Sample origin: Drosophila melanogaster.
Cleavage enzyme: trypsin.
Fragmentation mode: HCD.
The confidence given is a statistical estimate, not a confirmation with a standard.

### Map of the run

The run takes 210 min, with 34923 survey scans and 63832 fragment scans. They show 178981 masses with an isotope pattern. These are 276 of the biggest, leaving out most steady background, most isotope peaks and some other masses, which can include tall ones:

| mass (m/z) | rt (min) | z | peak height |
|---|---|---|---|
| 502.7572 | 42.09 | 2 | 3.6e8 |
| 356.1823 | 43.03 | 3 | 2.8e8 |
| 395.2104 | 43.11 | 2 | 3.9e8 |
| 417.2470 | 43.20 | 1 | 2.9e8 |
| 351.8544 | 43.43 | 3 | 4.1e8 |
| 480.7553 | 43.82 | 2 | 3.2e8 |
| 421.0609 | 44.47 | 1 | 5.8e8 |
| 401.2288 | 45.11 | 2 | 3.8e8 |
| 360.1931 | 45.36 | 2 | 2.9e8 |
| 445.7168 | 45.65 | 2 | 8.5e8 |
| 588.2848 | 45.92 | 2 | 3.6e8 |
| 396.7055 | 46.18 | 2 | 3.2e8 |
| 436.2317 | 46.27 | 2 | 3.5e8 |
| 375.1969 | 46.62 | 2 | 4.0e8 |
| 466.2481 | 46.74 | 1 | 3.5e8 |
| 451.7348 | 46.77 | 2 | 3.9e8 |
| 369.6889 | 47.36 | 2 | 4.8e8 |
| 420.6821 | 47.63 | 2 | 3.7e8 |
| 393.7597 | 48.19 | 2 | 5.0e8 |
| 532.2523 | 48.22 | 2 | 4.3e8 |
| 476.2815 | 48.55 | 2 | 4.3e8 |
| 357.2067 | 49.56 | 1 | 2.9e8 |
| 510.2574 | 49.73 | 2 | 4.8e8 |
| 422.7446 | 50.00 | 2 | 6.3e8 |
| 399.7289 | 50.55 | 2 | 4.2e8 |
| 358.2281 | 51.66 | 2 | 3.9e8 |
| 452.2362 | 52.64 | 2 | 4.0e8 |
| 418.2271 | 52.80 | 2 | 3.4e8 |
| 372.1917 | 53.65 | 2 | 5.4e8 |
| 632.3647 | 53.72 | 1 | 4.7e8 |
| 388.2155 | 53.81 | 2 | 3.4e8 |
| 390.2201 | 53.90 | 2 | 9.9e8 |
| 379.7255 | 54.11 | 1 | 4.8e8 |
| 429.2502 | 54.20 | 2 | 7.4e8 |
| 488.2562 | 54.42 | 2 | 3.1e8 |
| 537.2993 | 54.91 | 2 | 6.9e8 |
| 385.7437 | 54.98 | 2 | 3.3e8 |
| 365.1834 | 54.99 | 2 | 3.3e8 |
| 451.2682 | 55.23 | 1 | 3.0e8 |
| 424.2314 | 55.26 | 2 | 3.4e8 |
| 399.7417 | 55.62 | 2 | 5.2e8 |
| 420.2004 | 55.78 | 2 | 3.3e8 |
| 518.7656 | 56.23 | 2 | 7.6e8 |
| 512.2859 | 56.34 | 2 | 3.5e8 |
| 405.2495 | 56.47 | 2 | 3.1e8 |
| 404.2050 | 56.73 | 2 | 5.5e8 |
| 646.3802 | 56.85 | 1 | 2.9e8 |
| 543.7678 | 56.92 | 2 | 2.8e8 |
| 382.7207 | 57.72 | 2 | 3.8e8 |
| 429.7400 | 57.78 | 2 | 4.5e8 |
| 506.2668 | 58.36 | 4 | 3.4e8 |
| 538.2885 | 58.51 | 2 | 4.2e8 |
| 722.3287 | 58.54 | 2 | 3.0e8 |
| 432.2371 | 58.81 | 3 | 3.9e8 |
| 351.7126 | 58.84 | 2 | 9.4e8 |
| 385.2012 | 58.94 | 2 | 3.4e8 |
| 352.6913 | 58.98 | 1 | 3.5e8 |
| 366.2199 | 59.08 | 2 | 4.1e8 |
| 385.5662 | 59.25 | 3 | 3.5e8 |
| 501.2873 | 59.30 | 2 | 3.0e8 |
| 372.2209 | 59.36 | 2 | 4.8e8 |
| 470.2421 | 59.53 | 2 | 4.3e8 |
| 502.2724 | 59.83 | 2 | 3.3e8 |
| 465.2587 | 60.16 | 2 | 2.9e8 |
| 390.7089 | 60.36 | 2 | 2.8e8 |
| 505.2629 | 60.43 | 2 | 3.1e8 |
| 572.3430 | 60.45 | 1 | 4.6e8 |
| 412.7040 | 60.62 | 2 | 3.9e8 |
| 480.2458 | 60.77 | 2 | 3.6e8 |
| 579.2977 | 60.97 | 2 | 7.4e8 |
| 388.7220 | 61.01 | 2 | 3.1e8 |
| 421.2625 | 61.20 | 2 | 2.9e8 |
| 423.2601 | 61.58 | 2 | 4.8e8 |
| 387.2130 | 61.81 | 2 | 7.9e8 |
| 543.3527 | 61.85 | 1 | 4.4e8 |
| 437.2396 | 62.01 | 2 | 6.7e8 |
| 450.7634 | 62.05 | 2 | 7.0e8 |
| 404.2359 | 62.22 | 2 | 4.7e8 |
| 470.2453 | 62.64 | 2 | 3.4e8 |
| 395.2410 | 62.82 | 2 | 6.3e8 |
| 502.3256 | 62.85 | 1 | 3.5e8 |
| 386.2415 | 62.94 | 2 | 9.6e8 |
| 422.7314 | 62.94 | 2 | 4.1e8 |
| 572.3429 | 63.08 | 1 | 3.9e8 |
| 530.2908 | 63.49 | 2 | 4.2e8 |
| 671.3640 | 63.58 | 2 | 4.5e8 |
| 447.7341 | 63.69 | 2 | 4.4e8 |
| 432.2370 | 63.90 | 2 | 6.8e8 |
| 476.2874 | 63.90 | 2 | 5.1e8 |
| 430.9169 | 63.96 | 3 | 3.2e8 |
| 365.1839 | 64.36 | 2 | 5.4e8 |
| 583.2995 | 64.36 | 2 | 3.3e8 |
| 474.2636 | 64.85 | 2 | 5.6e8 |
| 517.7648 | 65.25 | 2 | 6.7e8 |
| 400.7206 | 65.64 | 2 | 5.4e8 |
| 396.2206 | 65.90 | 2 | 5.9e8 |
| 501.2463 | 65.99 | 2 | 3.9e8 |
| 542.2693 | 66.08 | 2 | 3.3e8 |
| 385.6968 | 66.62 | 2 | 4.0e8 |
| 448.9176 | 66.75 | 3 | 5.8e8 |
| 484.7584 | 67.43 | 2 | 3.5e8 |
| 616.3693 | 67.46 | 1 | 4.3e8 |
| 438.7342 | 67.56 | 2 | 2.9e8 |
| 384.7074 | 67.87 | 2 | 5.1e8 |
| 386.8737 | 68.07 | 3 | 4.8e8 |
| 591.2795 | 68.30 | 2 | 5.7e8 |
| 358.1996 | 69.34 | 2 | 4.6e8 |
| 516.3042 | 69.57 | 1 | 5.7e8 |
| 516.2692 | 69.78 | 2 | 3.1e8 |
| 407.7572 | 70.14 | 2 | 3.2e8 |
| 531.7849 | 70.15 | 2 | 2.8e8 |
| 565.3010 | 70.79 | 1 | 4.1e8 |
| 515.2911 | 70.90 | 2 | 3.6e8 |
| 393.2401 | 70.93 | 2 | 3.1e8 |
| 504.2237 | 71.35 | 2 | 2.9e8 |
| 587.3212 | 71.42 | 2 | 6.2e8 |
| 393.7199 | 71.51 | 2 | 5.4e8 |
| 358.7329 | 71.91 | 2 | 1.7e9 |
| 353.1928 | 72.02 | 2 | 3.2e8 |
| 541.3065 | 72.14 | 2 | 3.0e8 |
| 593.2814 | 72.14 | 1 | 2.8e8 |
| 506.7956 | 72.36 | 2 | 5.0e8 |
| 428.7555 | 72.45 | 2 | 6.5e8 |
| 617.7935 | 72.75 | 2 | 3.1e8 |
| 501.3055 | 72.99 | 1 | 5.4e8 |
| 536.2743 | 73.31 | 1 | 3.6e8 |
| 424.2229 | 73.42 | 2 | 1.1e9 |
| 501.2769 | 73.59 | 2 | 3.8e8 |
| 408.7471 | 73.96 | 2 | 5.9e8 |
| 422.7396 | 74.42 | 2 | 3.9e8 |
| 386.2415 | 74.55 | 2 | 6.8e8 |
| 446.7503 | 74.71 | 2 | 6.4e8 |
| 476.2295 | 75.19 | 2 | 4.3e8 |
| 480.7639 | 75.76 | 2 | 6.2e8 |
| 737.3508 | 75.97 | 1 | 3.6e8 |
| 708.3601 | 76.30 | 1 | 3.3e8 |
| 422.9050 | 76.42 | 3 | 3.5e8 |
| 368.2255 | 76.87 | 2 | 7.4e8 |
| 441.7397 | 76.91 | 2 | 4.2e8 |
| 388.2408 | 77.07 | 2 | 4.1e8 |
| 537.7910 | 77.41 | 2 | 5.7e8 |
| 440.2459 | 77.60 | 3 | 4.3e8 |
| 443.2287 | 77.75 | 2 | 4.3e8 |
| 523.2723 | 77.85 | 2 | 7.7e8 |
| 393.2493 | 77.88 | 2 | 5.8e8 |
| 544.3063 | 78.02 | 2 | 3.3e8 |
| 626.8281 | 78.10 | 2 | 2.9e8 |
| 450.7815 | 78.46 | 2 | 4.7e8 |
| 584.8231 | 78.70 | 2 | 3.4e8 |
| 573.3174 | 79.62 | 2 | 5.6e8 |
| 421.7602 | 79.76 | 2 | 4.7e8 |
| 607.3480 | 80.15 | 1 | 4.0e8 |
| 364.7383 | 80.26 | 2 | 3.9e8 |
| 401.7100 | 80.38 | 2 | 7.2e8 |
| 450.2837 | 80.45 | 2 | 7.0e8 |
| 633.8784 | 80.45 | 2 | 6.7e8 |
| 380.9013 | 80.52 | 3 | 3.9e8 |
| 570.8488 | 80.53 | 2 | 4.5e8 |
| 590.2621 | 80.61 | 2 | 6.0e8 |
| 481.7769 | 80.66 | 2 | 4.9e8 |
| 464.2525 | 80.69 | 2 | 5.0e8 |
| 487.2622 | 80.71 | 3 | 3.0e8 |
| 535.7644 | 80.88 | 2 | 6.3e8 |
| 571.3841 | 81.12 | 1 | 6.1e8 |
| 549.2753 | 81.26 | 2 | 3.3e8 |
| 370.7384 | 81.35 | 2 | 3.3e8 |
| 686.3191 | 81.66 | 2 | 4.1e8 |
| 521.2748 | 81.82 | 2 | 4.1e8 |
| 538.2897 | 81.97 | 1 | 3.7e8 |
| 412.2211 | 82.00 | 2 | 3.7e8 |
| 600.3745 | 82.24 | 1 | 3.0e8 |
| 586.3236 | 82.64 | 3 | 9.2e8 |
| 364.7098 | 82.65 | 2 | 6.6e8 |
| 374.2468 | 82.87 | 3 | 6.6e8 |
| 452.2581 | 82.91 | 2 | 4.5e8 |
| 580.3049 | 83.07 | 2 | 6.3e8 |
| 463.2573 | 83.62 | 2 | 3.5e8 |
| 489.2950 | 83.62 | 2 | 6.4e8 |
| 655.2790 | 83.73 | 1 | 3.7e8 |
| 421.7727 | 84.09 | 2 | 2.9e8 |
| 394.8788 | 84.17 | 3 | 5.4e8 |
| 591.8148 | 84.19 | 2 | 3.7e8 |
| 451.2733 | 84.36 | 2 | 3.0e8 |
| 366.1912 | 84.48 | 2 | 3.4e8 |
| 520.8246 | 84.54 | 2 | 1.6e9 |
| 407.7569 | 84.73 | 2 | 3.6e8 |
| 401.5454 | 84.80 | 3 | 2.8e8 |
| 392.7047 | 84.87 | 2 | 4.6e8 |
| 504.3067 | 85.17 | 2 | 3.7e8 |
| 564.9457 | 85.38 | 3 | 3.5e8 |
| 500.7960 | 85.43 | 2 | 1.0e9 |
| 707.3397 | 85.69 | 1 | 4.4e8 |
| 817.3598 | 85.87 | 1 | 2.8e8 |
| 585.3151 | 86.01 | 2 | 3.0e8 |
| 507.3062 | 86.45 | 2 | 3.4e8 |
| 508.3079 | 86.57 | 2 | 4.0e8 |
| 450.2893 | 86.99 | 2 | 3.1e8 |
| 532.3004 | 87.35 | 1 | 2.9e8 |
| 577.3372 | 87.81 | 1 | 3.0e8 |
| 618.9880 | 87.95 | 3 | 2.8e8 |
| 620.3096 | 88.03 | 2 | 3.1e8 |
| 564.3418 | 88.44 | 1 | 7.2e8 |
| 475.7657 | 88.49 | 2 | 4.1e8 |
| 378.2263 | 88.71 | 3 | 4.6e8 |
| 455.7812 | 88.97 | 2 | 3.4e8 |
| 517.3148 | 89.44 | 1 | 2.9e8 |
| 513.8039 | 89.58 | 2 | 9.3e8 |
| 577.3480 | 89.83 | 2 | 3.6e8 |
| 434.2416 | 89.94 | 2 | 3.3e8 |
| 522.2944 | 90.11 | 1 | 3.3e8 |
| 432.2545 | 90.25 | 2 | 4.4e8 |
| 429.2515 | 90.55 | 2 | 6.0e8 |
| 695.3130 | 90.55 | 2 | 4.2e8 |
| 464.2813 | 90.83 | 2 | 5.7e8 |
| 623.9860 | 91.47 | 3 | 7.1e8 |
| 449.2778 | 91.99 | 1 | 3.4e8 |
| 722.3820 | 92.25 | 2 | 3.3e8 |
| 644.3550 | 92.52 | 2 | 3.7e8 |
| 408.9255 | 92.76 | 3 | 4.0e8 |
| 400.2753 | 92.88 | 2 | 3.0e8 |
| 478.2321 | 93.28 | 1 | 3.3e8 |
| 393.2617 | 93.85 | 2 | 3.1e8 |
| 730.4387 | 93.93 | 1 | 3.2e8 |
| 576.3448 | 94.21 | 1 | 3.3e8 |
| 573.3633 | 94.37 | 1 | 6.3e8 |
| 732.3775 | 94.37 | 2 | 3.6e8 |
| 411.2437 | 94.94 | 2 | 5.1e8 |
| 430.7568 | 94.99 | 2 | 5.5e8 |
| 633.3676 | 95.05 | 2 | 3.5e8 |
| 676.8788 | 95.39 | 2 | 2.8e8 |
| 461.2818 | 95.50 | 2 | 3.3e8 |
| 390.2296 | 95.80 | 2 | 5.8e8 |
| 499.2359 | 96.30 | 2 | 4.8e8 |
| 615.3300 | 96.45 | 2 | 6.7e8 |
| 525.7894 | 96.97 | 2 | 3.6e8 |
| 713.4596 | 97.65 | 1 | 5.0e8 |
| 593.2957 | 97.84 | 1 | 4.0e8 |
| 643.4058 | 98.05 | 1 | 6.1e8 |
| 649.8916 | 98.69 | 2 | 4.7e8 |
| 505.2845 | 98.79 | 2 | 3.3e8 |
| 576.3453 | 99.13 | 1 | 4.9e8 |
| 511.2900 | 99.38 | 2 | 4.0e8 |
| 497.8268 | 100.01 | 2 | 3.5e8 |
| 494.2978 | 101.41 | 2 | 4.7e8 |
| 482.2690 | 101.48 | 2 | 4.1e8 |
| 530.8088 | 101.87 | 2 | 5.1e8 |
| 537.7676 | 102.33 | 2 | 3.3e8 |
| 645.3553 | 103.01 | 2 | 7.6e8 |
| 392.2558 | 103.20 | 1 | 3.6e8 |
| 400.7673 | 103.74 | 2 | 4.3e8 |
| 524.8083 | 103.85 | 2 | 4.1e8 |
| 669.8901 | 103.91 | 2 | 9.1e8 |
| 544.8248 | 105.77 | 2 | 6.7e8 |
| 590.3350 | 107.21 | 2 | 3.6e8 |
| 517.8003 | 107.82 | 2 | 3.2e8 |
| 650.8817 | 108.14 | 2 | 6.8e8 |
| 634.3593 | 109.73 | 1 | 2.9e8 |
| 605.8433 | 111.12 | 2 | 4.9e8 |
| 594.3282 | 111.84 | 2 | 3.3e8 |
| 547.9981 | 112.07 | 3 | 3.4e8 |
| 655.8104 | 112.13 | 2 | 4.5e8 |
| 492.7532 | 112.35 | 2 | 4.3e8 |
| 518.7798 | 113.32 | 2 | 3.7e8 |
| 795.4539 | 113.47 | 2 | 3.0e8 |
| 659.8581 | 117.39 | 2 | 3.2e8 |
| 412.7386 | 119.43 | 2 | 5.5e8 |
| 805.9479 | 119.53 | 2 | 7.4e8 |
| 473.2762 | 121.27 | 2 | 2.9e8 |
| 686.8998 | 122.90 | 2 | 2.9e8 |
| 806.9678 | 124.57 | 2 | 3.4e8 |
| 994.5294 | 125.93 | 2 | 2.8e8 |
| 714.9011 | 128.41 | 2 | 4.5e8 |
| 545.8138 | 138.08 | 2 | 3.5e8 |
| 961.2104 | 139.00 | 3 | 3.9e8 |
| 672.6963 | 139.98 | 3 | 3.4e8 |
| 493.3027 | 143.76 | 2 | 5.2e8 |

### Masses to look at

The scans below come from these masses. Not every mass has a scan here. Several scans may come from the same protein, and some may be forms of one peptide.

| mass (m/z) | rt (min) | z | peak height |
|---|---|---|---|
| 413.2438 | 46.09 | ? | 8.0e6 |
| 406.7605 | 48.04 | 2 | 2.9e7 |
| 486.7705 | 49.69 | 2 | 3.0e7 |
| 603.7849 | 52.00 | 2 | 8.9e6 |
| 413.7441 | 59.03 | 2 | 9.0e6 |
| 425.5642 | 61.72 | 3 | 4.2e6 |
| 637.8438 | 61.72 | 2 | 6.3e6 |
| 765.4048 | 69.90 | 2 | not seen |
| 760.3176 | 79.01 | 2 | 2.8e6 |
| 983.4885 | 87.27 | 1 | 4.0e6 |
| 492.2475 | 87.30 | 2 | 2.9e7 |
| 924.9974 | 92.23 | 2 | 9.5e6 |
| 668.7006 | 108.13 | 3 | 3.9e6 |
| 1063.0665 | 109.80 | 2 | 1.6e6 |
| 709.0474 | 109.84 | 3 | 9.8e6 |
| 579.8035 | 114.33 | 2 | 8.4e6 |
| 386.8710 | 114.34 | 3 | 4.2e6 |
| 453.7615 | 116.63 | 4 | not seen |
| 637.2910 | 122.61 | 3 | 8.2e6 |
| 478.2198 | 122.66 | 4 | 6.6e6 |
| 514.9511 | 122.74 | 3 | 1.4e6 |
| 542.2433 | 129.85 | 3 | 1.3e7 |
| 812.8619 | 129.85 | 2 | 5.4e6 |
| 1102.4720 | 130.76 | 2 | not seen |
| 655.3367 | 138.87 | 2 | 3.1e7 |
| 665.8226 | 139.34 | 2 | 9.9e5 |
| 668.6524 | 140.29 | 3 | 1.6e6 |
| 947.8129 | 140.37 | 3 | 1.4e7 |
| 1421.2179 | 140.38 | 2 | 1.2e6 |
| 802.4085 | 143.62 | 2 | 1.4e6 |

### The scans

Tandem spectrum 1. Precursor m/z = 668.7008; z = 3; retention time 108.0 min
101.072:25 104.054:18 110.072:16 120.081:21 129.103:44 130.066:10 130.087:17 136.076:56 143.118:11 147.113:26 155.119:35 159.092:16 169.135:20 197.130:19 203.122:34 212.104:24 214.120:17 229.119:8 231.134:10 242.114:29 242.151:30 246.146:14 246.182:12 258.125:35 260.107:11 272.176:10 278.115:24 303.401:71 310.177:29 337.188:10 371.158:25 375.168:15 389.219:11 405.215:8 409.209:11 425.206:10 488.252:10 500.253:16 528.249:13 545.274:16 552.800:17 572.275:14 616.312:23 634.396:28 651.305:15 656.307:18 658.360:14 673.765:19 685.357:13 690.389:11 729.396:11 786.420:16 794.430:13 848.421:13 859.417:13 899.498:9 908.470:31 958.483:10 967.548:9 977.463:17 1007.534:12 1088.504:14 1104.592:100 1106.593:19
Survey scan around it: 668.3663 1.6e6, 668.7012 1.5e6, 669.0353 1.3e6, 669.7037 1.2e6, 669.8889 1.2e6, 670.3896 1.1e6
Sequences that fit:
1. LGPNYLQIPVNC[Carbamidomethyl]PYKVK with an M+1 precursor (99%)
Marked peaks: 101.072 (immonium Q), 129.103 (y1-H2O), 130.087 (y1-NH3), 136.076 (immonium Y), 143.118 (a2), 147.113 (y1), 246.182 (y2), 375.168 (PNY internal), 389.219 (PYK internal), 405.215 (YLQ internal), 488.252 (PNYL internal), 528.249 (b5-NH3), 545.274 (b5), 552.800 (y9++), 616.312 (PNYLQ internal), 634.396 (y5), 658.360 (b6), 729.396 (PNYLQI internal), 786.420 (b7), 794.430 (y6), 899.498 (b8), 908.470 (y7), 1007.534 (y8), 1104.592 (y9)

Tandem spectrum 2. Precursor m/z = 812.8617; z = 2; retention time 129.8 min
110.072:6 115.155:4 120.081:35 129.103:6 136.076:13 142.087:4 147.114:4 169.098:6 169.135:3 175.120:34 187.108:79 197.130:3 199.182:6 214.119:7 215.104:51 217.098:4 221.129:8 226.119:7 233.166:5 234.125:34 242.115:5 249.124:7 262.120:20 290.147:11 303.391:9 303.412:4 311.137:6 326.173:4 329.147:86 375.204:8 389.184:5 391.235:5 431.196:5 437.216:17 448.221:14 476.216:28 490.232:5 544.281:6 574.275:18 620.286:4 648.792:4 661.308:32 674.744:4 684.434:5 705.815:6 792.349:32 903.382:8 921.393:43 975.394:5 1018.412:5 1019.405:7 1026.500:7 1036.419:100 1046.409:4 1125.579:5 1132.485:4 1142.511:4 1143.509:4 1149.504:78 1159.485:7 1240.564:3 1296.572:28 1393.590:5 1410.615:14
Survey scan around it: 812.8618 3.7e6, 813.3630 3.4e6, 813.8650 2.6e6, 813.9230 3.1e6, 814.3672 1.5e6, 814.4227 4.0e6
Sequences that fit:
1. DVNFLDEMSHFDR (99%)
Marked peaks: 110.072 (immonium H), 120.081 (immonium F), 175.120 (y1), 187.108 (a2), 214.119 (VN internal), 215.104 (b2), 234.125 (NF-CO internal), 262.120 (NF internal), 290.147 (y2), 311.137 (b3-H2O), 329.147 (b3), 375.204 (NFL internal), 437.216 (y3), 448.221 (a4), 476.216 (b4), 490.232 (NFLD internal), 574.275 (y4), 648.792 (y10++), 661.308 (y5), 705.815 (y11++), 792.349 (y6), 903.382 (y7-H2O), 921.393 (y7), 1018.412 (y8-H2O), 1036.419 (y8), 1132.485 (y9-NH3), 1149.504 (y9), 1296.572 (y10), 1393.590 (y11-NH3), 1410.615 (y11)

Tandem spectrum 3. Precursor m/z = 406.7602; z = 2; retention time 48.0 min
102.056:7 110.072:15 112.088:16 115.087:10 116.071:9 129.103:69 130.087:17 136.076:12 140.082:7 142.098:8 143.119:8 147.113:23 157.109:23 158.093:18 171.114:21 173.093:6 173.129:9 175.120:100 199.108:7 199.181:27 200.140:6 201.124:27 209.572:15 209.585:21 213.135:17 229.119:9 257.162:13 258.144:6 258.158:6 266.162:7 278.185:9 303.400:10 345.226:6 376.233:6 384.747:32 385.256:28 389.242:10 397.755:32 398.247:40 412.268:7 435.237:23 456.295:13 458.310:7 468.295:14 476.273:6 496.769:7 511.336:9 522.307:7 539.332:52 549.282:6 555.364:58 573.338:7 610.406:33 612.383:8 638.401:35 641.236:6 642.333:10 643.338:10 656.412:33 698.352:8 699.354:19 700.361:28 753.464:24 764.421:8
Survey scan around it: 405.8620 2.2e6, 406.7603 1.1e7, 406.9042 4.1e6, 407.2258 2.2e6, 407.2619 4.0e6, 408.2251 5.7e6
Sequences that fit:
1. RTPLAVR (99%)
Marked peaks: 112.088 (immonium R-NH3), 157.109 (y1-H2O), 158.093 (y1-NH3), 175.120 (y1), 257.162 (y2-NH3), 258.158 (b2), 278.185 (y5++), 345.226 (y3), 397.755 (precursor-H2O++), 398.247 (precursor-NH3++), 458.310 (y4), 468.295 (b4), 511.336 (a5), 522.307 (b5-NH3), 539.332 (b5), 555.364 (y5), 610.406 (a6), 638.401 (b6), 656.412 (y6)

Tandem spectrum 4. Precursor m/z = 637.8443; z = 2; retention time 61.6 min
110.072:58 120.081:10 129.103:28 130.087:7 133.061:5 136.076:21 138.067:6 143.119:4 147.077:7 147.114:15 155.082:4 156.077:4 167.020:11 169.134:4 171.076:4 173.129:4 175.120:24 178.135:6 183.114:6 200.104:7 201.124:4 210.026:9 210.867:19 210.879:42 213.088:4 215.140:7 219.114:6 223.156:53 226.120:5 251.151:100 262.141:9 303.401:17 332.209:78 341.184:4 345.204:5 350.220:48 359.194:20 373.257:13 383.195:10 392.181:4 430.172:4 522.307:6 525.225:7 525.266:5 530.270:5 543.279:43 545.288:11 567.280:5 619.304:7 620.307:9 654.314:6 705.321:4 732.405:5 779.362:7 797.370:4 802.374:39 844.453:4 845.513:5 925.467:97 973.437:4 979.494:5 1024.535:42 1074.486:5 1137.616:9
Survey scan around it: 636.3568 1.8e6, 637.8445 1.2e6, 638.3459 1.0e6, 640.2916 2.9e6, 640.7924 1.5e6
Sequences that fit:
1. HLVPGVEPSPDK (99%)
Marked peaks: 110.072 (immonium H), 129.103 (y1-H2O), 130.087 (y1-NH3), 147.114 (y1), 155.082 (PG internal), 213.088 (PD internal), 223.156 (a2), 251.151 (b2), 262.141 (y2), 332.209 (b3-H2O), 341.184 (y3-H2O), 350.220 (b3), 359.194 (y3), 383.195 (PGVE internal), 525.266 (y5-H2O), 543.279 (y5), 567.280 (PGVEPS internal), 654.314 (y6-H2O), 732.405 (b7), 925.467 (y9), 1024.535 (y10), 1137.616 (y11)

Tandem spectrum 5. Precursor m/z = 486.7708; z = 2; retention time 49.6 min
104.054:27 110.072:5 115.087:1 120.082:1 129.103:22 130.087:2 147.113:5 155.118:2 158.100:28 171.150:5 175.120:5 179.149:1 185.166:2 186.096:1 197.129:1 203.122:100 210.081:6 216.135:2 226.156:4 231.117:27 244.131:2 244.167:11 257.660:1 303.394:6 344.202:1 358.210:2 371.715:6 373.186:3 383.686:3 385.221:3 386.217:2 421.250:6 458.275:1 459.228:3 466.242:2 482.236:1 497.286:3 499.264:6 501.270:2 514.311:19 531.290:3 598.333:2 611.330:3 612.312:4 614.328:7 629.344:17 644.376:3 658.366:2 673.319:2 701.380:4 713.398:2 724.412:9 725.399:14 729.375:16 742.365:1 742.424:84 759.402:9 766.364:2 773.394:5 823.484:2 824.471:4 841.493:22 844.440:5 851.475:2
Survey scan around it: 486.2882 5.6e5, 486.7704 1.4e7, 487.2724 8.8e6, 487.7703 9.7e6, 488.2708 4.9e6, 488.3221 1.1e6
Sequences that fit:
1. MVLDRNPK (99%)
Marked peaks: 104.054 (immonium M), 129.103 (y1-H2O), 130.087 (y1-NH3), 147.113 (y1), 203.122 (a2), 226.156 (y2-H2O), 231.117 (b2), 244.167 (y2), 257.660 (y4++), 344.202 (b3), 358.210 (y3), 371.715 (y6++), 385.221 (LDR internal), 421.250 (y7++), 459.228 (b4), 497.286 (y4-NH3), 499.264 (LDRN internal), 514.311 (y4), 611.330 (y5-H2O), 612.312 (y5-NH3), 629.344 (y5), 701.380 (a6), 724.412 (y6-H2O), 725.399 (y6-NH3), 729.375 (b6), 742.424 (y6), 823.484 (y7-H2O), 824.471 (y7-NH3), 841.493 (y7)

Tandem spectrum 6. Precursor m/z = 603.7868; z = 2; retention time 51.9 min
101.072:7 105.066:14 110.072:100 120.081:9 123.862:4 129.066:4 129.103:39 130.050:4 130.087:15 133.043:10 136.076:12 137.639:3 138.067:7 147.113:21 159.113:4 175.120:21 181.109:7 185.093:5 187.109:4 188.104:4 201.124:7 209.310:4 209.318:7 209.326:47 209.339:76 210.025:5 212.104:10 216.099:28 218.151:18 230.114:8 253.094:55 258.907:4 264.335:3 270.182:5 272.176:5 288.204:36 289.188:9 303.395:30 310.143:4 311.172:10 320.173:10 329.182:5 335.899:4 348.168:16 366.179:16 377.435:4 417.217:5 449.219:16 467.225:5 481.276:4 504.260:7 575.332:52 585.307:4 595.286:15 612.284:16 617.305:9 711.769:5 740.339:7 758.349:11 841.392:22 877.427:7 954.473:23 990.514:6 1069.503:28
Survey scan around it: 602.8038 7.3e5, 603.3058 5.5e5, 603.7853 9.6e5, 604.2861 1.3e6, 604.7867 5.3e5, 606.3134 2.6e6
Sequences that fit:
1. HDITQYC[Carbamidomethyl]AAK (99%)
Marked peaks: 101.072 (immonium Q), 110.072 (immonium H), 129.103 (y1-H2O), 130.087 (y1-NH3), 133.043 (immonium C(cam)), 136.076 (immonium Y), 147.113 (y1), 201.124 (y2-NH3), 212.104 (TQ-H2O internal), 218.151 (y2), 230.114 (TQ internal), 253.094 (b2), 289.188 (y3), 348.168 (b3-H2O), 366.179 (b3), 449.219 (y4), 467.225 (b4), 595.286 (b5), 612.284 (y5), 740.339 (y6), 758.349 (b6), 841.392 (y7), 954.473 (y8), 1069.503 (y9)

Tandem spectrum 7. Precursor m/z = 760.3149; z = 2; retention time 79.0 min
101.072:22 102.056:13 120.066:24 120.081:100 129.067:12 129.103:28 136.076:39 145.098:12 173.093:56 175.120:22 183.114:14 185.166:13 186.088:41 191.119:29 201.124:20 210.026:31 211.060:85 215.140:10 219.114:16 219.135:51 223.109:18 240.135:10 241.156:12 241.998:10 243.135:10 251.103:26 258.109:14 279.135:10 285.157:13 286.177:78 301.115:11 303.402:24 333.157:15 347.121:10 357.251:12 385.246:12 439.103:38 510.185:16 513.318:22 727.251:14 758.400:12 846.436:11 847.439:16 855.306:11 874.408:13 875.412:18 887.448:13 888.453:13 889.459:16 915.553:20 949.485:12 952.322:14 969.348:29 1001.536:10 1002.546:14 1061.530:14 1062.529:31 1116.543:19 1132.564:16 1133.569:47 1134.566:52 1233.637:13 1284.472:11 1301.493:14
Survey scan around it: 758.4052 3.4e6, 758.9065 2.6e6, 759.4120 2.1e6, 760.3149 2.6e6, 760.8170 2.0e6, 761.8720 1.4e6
Sequences that fit:
1. YSSGDTEDNFGQVT (90%)
Marked peaks: 101.072 (immonium Q), 102.056 (y1-H2O), 120.066 (y1), 120.081 (immonium F), 136.076 (immonium Y), 201.124 (y2-H2O), 219.135 (y2), 223.109 (a2), 251.103 (b2), 285.157 (GQV internal), 333.157 (FGQ internal), 347.121 (SSGD internal), 510.185 (b5), 855.306 (b8), 952.322 (b9-NH3), 969.348 (b9), 1284.472 (b12-NH3), 1301.493 (b12)

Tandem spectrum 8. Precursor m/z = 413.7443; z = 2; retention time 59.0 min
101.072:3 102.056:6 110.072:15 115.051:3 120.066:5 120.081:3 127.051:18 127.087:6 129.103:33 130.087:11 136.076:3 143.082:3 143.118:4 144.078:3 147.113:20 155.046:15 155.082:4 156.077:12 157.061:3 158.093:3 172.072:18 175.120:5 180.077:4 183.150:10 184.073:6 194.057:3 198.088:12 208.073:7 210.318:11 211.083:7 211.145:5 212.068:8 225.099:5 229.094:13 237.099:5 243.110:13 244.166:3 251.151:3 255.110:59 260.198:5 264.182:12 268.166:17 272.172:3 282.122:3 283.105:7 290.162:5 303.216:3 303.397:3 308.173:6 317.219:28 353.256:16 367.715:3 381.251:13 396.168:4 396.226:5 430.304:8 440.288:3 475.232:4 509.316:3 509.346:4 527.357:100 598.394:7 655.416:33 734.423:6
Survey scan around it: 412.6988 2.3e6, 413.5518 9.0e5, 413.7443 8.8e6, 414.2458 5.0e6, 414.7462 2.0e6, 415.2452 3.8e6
Sequences that fit:
1. GNGAPIGIK (99%)
Marked peaks: 129.103 (y1-H2O), 130.087 (y1-NH3), 144.078 (a2), 147.113 (y1), 155.046 (b2-NH3), 172.072 (b2), 183.150 (PI-CO internal), 211.083 (b3-H2O), 211.145 (PI internal), 212.068 (b3-NH3), 229.094 (b3), 243.110 (NGA internal), 260.198 (y2), 264.182 (y5++), 268.166 (PIG internal), 282.122 (b4-H2O), 283.105 (b4-NH3), 317.219 (y3), 381.251 (PIGI internal), 430.304 (y4), 527.357 (y5), 598.394 (y6), 655.416 (y7)

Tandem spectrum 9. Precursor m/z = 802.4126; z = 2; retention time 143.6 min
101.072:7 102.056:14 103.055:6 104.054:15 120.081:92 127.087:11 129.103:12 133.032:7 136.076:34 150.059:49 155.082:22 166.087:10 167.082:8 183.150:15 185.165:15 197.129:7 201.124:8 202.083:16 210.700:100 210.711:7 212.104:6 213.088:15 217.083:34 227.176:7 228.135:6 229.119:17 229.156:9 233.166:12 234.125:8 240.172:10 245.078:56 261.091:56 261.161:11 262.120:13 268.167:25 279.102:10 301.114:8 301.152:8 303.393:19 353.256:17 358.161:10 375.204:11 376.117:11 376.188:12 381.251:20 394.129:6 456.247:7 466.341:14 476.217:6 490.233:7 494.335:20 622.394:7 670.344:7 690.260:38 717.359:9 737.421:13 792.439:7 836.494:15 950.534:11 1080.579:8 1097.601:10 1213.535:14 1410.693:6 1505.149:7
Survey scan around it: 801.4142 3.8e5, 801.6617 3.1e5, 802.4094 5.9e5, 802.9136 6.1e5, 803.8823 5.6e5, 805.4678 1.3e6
Sequences that fit:
1. GPILLQDVNFLDEM (99%)
Marked peaks: 101.072 (immonium Q), 102.056 (immonium E), 104.054 (immonium M), 120.081 (immonium F), 127.087 (a2), 150.059 (y1), 155.082 (b2), 240.172 (a3), 261.091 (y2-H2O), 268.167 (b3), 279.102 (y2), 353.256 (a4), 358.161 (LDE internal), 375.204 (NFL internal), 376.117 (y3-H2O), 376.188 (FLD internal), 381.251 (b4), 394.129 (y3), 456.247 (LQDV internal), 466.341 (a5), 476.217 (DVNF internal), 490.233 (NFLD internal), 494.335 (b5), 622.394 (b6), 737.421 (b7), 836.494 (b8), 950.534 (b9), 1080.579 (b10-NH3), 1097.601 (b10)

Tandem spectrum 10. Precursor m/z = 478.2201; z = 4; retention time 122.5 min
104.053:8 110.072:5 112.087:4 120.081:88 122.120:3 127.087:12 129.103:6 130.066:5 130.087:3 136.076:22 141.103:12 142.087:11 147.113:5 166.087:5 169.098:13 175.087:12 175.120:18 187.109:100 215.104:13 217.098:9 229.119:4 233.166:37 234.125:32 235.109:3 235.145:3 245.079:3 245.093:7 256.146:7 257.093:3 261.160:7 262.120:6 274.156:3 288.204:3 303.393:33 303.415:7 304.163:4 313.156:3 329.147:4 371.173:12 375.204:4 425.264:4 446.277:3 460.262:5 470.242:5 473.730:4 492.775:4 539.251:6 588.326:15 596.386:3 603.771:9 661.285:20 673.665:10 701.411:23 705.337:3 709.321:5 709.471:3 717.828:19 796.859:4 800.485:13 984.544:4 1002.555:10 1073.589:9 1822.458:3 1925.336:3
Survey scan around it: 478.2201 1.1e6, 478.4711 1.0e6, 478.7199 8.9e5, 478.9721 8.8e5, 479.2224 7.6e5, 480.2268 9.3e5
Relative to scan 2, the neutral mass is about 285.14 Da heavier. The peaks in common include scan 2's b2, b3 and y1.
Sequences that fit:
1. DVNFLDEMSHFDRER (99%)
Marked peaks: 104.053 (immonium M), 110.072 (immonium H), 112.087 (immonium R-NH3), 120.081 (immonium F), 175.120 (y1), 187.109 (a2), 215.104 (b2), 229.119 (LD internal), 233.166 (FL-CO internal), 234.125 (NF-CO internal), 245.079 (DE internal), 261.160 (FL internal), 262.120 (NF internal), 304.163 (y2), 329.147 (b3), 375.204 (NFL internal), 460.262 (y3), 473.730 (y7++), 539.251 (y8++), 603.771 (y9++), 661.285 (y10++), 705.337 (y5-NH3), 709.321 (y11-NH3++), 717.828 (y11++)

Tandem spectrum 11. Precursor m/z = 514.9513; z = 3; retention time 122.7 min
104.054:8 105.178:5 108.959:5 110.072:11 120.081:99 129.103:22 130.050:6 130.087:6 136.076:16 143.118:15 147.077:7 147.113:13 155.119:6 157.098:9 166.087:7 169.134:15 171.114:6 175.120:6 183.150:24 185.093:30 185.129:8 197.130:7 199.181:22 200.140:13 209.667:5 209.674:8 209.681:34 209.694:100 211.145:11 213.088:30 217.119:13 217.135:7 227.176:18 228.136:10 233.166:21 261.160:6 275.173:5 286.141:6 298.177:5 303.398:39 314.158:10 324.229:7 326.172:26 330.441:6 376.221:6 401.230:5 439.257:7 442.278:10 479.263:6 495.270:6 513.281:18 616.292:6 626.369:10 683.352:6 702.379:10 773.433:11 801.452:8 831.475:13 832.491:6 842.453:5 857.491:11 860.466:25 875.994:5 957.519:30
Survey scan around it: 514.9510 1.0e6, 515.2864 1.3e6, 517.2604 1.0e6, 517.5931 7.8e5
Sequences that fit:
1. DPILFPSFIHTQK (99%)
Marked peaks: 110.072 (immonium H), 120.081 (immonium F), 129.103 (y1-H2O), 130.087 (y1-NH3), 147.113 (y1), 185.093 (a2), 213.088 (b2), 275.173 (y2), 298.177 (a3), 324.229 (PIL internal), 326.172 (b3), 376.221 (y3), 439.257 (b4), 479.263 (y8++), 495.270 (y4-H2O), 513.281 (y4), 626.369 (y5), 683.352 (PSFIHT internal), 773.433 (y6), 842.453 (y7-H2O), 860.466 (y7), 957.519 (y8)

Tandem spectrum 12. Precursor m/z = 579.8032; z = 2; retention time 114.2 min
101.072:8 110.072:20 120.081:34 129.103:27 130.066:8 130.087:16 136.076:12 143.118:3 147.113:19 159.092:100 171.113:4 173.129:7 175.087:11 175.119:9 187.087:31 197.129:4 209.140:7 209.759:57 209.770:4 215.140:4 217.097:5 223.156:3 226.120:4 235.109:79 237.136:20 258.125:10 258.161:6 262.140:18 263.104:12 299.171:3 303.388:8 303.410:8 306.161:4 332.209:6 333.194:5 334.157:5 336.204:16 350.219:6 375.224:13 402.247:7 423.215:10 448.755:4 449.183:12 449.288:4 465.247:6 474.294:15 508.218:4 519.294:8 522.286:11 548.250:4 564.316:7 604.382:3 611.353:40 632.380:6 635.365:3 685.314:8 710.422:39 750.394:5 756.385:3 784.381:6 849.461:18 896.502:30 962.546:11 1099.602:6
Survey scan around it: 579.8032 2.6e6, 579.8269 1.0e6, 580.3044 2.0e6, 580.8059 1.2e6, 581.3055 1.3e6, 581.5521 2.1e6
Sequences that fit:
1. DFWVHVLDK (99%)
Marked peaks: 110.072 (immonium H), 120.081 (immonium F), 129.103 (y1-H2O), 130.087 (y1-NH3), 147.113 (y1), 159.092 (immonium W), 209.140 (VH-CO internal), 235.109 (a2), 237.136 (VH internal), 262.140 (y2), 263.104 (b2), 334.157 (b5-H2O++), 336.204 (VHV internal), 350.219 (HVL internal), 375.224 (y3), 423.215 (WVH internal), 448.755 (y7++), 449.183 (b3), 449.288 (VHVL internal), 465.247 (HVLD internal), 474.294 (y4), 522.286 (y8++), 548.250 (b4), 611.353 (y5), 685.314 (b5), 710.422 (y6), 756.385 (a6), 784.381 (b6), 896.502 (y7)

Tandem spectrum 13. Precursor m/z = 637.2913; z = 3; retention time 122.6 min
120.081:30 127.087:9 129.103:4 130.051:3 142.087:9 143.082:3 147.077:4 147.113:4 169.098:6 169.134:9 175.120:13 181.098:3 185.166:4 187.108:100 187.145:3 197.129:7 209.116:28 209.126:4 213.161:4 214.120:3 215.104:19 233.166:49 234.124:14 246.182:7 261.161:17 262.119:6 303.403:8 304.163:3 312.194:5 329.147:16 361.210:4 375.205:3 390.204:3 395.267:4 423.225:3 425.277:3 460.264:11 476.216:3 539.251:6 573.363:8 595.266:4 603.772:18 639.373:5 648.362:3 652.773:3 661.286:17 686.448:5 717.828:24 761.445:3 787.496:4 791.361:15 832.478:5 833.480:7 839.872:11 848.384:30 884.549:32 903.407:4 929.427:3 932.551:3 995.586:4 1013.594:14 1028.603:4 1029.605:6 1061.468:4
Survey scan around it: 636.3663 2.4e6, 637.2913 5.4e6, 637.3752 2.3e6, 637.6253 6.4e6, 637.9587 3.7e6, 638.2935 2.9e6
The same neutral mass as scan 10, in a different charge state and at about the same time. The peaks in common include scan 10's b3, y1, y2, y3, y8++, y9++, y10++ and y11++.
Sequences that fit:
1. DVNFLDEMSHFDRER (99%)
Marked peaks: 120.081 (immonium F), 175.120 (y1), 187.108 (a2), 214.120 (VN internal), 215.104 (b2), 233.166 (FL-CO internal), 234.124 (NF-CO internal), 261.161 (FL internal), 262.119 (NF internal), 304.163 (y2), 329.147 (b3), 375.205 (NFL internal), 460.264 (y3), 476.216 (b4), 539.251 (y8++), 603.772 (y9++), 652.773 (y10-NH3++), 661.286 (y10++), 717.828 (y11++), 791.361 (y12++), 839.872 (y13-NH3++), 848.384 (y13++), 929.427 (y7-NH3)

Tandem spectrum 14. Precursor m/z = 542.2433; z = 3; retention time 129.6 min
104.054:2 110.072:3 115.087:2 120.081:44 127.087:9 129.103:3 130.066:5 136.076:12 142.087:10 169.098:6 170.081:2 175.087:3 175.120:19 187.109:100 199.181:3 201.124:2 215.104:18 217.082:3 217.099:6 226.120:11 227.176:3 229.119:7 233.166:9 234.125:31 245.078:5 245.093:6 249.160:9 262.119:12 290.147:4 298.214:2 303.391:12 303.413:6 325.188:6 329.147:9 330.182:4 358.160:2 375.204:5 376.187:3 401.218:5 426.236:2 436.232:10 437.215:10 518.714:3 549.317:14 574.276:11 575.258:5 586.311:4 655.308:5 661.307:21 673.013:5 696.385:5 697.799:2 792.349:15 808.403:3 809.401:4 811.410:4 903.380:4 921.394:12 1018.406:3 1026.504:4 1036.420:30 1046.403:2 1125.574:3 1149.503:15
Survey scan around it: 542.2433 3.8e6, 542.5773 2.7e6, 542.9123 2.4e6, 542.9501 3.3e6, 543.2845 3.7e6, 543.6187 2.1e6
The same neutral mass as scan 2, in a different charge state and at about the same time. Shared peaks include scan 2's y2, y3, y4, y5, y6, y7, y8 and y9.
Sequences that fit:
1. DVNFLDEMSHFDR (99%)
Marked peaks: 104.054 (immonium M), 110.072 (immonium H), 120.081 (immonium F), 175.120 (y1), 187.109 (a2), 201.124 (LD-CO internal), 215.104 (b2), 217.082 (DE-CO internal), 229.119 (LD internal), 234.125 (NF-CO internal), 245.078 (DE internal), 262.119 (NF internal), 290.147 (y2), 329.147 (b3), 358.160 (LDE internal), 375.204 (NFL internal), 376.187 (FLD internal), 437.215 (y3), 518.714 (y8++), 574.276 (y4), 575.258 (y9++), 661.307 (y5), 792.349 (y6), 903.380 (y7-H2O), 921.394 (y7), 1018.406 (y8-H2O), 1036.420 (y8), 1149.503 (y9)

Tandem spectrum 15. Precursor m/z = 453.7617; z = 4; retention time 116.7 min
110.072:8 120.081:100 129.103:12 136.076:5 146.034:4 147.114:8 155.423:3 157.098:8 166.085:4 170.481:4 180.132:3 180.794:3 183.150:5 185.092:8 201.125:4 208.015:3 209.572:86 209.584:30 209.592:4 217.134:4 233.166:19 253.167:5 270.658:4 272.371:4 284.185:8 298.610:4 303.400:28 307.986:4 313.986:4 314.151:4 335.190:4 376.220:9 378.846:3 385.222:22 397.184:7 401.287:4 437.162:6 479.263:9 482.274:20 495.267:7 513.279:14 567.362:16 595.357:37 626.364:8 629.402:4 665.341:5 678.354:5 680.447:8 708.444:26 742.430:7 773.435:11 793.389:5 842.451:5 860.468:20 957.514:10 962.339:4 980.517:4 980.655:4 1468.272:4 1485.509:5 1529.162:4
Against scan 11, this peptide measures about 269.19 Da heavier. Recurring here: that scan's y1, y3, y4, y5, y6, y7, y8 and y8++. Shifted by that mass: scan 11's b2 to 482.274 (b4 here), b3 to 595.357 (b5 here), b4 to 708.444 (b6 here).
Sequences that fit:
1. IRDPILFPSFIHTQK (99%)
Marked peaks: 110.072 (immonium H), 120.081 (immonium F), 129.103 (y1-H2O), 147.114 (y1), 157.098 (PS-CO internal), 185.092 (PS internal), 253.167 (b2-NH3), 376.220 (y3), 385.222 (b3), 479.263 (y8++), 482.274 (b4), 495.267 (y4-H2O), 513.279 (y4), 567.362 (a5), 595.357 (b5), 626.364 (y5), 680.447 (a6), 708.444 (b6), 773.435 (y6), 842.451 (y7-H2O), 860.468 (y7), 957.514 (y8)

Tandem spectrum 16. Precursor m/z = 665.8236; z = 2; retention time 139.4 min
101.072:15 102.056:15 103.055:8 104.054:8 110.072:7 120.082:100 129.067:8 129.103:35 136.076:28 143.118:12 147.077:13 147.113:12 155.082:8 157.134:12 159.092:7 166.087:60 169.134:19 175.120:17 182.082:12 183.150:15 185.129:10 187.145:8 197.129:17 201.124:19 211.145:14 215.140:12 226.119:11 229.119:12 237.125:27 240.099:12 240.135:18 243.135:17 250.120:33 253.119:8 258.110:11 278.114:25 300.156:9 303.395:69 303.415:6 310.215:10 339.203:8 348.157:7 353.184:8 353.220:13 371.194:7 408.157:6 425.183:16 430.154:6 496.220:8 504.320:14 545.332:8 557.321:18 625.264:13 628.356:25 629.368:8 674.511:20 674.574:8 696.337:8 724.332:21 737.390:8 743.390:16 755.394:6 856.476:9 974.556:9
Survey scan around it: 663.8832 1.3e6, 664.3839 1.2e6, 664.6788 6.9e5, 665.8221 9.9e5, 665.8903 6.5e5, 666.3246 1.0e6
Sequences that fit:
1. NYFAEVEQIAF (99%)
Marked peaks: 101.072 (immonium Q), 102.056 (immonium E), 120.082 (immonium F), 136.076 (immonium Y), 166.087 (y1), 237.125 (y2), 250.120 (a2), 278.114 (b2), 300.156 (AEV internal), 348.157 (FAE internal), 353.184 (EQI-H2O internal), 371.194 (EQI internal), 408.157 (b3-NH3), 425.183 (b3), 496.220 (b4), 625.264 (b5), 696.337 (a6), 724.332 (b6)

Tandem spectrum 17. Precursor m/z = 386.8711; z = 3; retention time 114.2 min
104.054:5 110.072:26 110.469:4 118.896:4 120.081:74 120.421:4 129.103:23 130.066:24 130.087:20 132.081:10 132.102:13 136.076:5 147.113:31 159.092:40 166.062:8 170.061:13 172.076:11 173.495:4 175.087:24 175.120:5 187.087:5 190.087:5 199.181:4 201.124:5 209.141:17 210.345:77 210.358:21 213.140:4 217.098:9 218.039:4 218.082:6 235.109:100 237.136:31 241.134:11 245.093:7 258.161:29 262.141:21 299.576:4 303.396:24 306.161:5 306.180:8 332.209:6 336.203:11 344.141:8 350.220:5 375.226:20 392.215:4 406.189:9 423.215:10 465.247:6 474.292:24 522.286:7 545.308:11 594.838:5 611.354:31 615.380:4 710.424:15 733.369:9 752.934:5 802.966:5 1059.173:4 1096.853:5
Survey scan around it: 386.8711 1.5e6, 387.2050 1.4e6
The same neutral mass as scan 12, in a different charge state and at about the same time. Recurring here: scan 12's y1, y2, y3, y4, y5, y6 and y8++.
Sequences that fit:
1. DFWVHVLDK (99%)
Marked peaks: 110.072 (immonium H), 120.081 (immonium F), 129.103 (y1-H2O), 130.087 (y1-NH3), 147.113 (y1), 159.092 (immonium W), 209.141 (VH-CO internal), 235.109 (a2), 237.136 (VH internal), 245.093 (b2-H2O), 262.141 (y2), 306.180 (y5++), 336.203 (VHV internal), 350.220 (HVL internal), 375.226 (y3), 423.215 (WVH internal), 465.247 (HVLD internal), 474.292 (y4), 522.286 (y8++), 611.354 (y5), 710.424 (y6)

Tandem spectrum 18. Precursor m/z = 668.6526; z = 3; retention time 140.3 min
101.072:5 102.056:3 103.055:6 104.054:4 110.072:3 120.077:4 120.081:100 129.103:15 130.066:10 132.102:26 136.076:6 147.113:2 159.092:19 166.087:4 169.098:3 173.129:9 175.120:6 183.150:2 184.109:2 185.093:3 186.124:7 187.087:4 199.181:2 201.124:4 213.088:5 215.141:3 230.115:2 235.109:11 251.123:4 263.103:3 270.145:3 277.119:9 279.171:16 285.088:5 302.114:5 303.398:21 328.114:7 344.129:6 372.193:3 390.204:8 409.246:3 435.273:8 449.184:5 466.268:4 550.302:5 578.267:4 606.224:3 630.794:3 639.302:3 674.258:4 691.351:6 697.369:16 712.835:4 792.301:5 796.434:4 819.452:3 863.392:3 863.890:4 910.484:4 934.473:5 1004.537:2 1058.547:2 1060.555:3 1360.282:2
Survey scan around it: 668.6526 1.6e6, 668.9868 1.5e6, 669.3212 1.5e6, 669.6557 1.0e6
Sequences that fit:
1. NPQTHLKDPDMFWDFL (99%)
Marked peaks: 101.072 (immonium Q), 104.054 (immonium M), 110.072 (immonium H), 120.081 (immonium F), 132.102 (y1), 159.092 (immonium W), 184.109 (a2), 185.093 (DP-CO internal), 213.088 (DP internal), 230.115 (QT internal), 235.109 (DF-CO internal), 263.103 (DF internal), 279.171 (y2), 302.114 (WD internal), 328.114 (DPD internal), 344.129 (PDM internal), 449.184 (FWD internal), 578.267 (b5), 630.794 (b11-NH3++), 639.302 (b11++), 691.351 (b6), 712.835 (b12++), 792.301 (PDMFWD internal), 819.452 (b7), 863.392 (b14++), 863.890 (b14++ iso1), 934.473 (b8)

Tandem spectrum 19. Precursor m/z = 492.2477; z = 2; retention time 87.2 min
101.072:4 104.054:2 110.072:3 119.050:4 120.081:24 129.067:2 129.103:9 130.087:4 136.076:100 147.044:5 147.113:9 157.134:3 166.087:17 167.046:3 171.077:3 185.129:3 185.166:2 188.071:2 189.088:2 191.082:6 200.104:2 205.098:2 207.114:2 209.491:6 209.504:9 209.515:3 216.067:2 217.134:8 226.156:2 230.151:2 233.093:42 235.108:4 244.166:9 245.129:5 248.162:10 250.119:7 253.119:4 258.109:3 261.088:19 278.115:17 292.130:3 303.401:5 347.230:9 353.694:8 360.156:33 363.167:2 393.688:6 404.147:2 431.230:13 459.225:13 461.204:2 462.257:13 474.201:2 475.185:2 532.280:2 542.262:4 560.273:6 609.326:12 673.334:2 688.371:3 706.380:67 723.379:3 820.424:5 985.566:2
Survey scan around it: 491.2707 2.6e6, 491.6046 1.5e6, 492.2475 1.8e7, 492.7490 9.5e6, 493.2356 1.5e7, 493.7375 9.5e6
Sequences that fit:
1. YNPFDVTK (99%)
Marked peaks: 120.081 (immonium F), 129.103 (y1-H2O), 130.087 (y1-NH3), 136.076 (immonium Y), 147.113 (y1), 217.134 (PF-CO internal), 230.151 (y2-H2O), 245.129 (PF internal), 248.162 (y2), 250.119 (a2), 261.088 (b2-NH3), 278.115 (b2), 347.230 (y3), 353.694 (y6++), 360.156 (PFD internal), 459.225 (PFDV internal), 462.257 (y4), 474.201 (NPFD internal), 560.273 (PFDVT internal), 609.326 (y5), 688.371 (y6-H2O), 706.380 (y6), 820.424 (y7)

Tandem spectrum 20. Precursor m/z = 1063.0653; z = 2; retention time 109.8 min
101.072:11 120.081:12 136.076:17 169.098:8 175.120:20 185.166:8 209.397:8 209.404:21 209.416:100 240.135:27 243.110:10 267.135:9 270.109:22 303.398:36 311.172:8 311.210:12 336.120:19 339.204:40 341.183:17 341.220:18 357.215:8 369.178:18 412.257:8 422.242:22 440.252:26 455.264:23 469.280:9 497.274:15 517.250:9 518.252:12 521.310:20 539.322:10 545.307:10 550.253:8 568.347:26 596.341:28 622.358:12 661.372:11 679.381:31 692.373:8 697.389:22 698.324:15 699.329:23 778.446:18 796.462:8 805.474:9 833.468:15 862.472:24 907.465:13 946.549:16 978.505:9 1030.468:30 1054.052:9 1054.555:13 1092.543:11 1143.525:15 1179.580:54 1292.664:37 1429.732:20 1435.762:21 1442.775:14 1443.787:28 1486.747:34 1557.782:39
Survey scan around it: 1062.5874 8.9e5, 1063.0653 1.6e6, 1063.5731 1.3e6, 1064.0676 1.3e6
Sequences that fit:
1. LVQNIAGHLSNASQFLQER (99%)
Marked peaks: 101.072 (immonium Q), 120.081 (immonium F), 175.120 (y1), 185.166 (a2), 341.220 (b3), 455.264 (b4), 545.307 (y4), 568.347 (b5), 622.358 (b6-NH3), 679.381 (b7-NH3), 692.373 (y5), 805.474 (a8), 833.468 (b8), 907.465 (y7), 946.549 (b9), 978.505 (y8), 1054.052 (precursor-H2O++), 1054.555 (precursor-NH3++), 1092.543 (y9), 1179.580 (y10), 1292.664 (y11), 1429.732 (y12), 1486.747 (y13), 1557.782 (y14)

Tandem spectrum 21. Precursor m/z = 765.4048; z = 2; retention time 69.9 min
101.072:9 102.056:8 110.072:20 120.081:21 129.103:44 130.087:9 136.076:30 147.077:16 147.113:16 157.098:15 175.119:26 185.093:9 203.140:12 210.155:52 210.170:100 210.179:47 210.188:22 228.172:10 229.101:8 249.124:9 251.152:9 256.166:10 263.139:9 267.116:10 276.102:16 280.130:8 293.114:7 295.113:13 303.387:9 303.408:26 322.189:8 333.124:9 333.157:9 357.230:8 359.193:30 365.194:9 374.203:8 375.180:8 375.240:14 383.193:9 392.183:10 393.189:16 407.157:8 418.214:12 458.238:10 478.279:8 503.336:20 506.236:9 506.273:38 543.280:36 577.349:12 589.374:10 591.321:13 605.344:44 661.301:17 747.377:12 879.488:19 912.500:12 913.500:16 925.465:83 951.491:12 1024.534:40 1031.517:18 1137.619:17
Against scan 4, this peptide measures about 255.12 Da heavier. Recurring here: that scan's y1, y3, y5, y9, y10 and y11. Shifted by that mass: scan 4's b2 to 506.273 (b5 here), b3 to 605.344 (b6 here).
Sequences that fit:
1. SPAHLVPGVEPSPDK (99%)
Marked peaks: 102.056 (immonium E), 110.072 (immonium H), 129.103 (y1-H2O), 130.087 (y1-NH3), 147.113 (y1), 157.098 (a2), 185.093 (b2), 322.189 (AHL internal), 359.193 (y3), 365.194 (a4), 375.180 (b4-H2O), 383.193 (PGVE internal), 393.189 (b4), 478.279 (a5), 506.273 (b5), 543.280 (y5), 577.349 (a6), 605.344 (b6), 925.465 (y9), 1024.534 (y10), 1137.619 (y11)

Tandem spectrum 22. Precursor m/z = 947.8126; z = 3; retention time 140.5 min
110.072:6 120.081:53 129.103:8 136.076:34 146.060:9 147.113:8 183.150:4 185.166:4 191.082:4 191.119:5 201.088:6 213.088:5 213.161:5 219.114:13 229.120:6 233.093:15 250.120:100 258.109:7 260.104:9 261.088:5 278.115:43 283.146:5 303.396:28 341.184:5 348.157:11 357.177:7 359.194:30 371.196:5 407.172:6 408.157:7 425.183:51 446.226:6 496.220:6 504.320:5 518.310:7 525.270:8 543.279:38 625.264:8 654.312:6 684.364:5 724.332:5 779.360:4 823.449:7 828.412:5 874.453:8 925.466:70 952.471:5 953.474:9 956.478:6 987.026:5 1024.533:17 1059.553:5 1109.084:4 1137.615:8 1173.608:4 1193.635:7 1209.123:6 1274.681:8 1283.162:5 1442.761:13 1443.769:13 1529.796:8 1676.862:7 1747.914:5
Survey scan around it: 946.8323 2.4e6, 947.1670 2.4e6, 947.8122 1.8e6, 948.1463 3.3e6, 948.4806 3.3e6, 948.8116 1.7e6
Against scan 21, the neutral mass is about 1311.62 Da heavier. Recurring here: scan 21's y1, y3, y5, y9, y10 and y11.
Sequences that fit:
1. NYFAEVEQIAFSPAHLVPGVEPSPDK (99%)
Marked peaks: 110.072 (immonium H), 120.081 (immonium F), 129.103 (y1-H2O), 136.076 (immonium Y), 147.113 (y1), 185.166 (LV-CO internal), 191.119 (FA-CO internal), 201.088 (AE internal), 213.088 (PD internal), 213.161 (LV internal), 219.114 (FA internal), 229.120 (EV internal), 250.120 (a2), 258.109 (EQ internal), 260.104 (b2-H2O), 261.088 (b2-NH3), 278.115 (b2), 341.184 (y3-H2O), 348.157 (FAE internal), 357.177 (VEQ internal), 359.194 (y3), 371.196 (EQI internal), 407.172 (b3-H2O), 408.157 (b3-NH3), 425.183 (b3), 446.226 (y4), 496.220 (b4), 518.310 (PAHLV internal), 525.270 (y5-H2O), 543.279 (y5), 625.264 (b5), 654.312 (y6-H2O), 724.332 (b6), 828.412 (y8), 874.453 (y17++), 925.466 (y9), 1024.533 (y10), 1059.553 (y20++), 1109.084 (y21++), 1137.615 (y11), 1173.608 (y22++), 1209.123 (y23++), 1274.681 (y12), 1442.761 (y14), 1443.769 (y14 iso1), 1529.796 (y15), 1676.862 (y16), 1747.914 (y17)

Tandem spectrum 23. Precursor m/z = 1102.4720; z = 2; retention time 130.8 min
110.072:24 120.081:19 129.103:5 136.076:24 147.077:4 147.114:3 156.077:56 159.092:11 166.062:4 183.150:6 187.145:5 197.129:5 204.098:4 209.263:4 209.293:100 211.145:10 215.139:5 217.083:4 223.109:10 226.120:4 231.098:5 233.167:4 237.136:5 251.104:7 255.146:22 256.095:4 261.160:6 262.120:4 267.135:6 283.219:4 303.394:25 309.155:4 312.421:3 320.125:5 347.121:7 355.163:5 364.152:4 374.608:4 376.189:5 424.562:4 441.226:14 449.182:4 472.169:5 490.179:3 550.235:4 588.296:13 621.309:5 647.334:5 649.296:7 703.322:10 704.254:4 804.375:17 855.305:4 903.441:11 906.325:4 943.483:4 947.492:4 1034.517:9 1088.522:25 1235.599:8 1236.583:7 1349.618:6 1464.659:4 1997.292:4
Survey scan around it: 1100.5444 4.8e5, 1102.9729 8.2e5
Relative to scan 7, this peptide measures about 684.31 Da heavier. Shared peaks include scan 7's b2 and b8. Moved by the same mass: scan 7's y1 to 804.375 (y6 here), y2 to 903.441 (y7 here).
Sequences that fit:
1. YSSGDTEDNFGQVTDFWVH (99%)
Marked peaks: 110.072 (immonium H), 120.081 (immonium F), 136.076 (immonium Y), 156.077 (y1), 159.092 (immonium W), 217.083 (DT internal), 223.109 (a2), 231.098 (TE internal), 237.136 (y2-H2O), 251.104 (b2), 255.146 (y2), 262.120 (NF internal), 320.125 (b3-H2O), 347.121 (SSGD internal), 364.152 (TDF internal), 441.226 (y3), 449.182 (DFW internal), 550.235 (TDFW internal), 588.296 (y4), 703.322 (y5), 804.375 (y6), 855.305 (b8), 903.441 (y7), 1088.522 (y9), 1235.599 (y10), 1464.659 (y12)

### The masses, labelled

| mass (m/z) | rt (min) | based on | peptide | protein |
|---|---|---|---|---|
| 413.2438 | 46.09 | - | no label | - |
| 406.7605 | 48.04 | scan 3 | RTPLAVR | Cat |
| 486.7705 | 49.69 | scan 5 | MVLDRNPK | Cat |
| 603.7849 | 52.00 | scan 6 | HDITQYC[Carbamidomethyl]AAK | Cat |
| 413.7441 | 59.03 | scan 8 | GNGAPIGIK | Cat |
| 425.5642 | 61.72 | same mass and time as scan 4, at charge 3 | HLVPGVEPSPDK | Cat |
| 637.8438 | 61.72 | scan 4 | HLVPGVEPSPDK | Cat |
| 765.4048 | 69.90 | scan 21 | SPAHLVPGVEPSPDK | Cat |
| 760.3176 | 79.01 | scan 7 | YSSGDTEDNFGQVT | Cat |
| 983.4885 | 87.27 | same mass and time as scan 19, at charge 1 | YNPFDVTK | Cat |
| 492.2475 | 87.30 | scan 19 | YNPFDVTK | Cat |
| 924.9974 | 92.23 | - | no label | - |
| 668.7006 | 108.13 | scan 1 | LGPNYLQIPVNC[Carbamidomethyl]PYKVK with an M+1 precursor | Cat |
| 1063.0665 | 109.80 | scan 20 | LVQNIAGHLSNASQFLQER | Cat |
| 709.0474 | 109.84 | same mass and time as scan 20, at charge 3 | LVQNIAGHLSNASQFLQER | Cat |
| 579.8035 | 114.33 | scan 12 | DFWVHVLDK | Cat |
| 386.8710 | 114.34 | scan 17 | DFWVHVLDK | Cat |
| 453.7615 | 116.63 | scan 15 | IRDPILFPSFIHTQK | Cat |
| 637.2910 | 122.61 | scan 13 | DVNFLDEMSHFDRER | Cat |
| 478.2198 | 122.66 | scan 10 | DVNFLDEMSHFDRER | Cat |
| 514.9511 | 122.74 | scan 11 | DPILFPSFIHTQK | Cat |
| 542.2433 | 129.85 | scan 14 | DVNFLDEMSHFDR | Cat |
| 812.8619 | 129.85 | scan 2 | DVNFLDEMSHFDR | Cat |
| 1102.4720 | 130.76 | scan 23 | YSSGDTEDNFGQVTDFWVH | Cat |
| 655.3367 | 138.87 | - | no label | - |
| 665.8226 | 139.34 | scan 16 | NYFAEVEQIAF | Cat |
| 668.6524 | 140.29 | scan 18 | NPQTHLKDPDMFWDFL | Cat |
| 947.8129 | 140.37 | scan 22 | NYFAEVEQIAFSPAHLVPGVEPSPDK | Cat |
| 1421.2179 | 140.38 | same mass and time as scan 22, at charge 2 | NYFAEVEQIAFSPAHLVPGVEPSPDK | Cat |
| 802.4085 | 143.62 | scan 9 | GPILLQDVNFLDEM | Cat |

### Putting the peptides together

- Scans 1, 2, 3, 4, 5, 6, 7, 8, 9, 10, 11, 12, 13, 14, 15, 16, 17, 18, 19, 20, 21, 22 and 23: 20 peptides of Catalase (Cat, P17336). These scans cover residues 28-36, 46-66, 87-96, 104-110, 153-167, 169-184, 292-299, 314-347, 364-380, 432-454 and 460-478 of its 506 residues.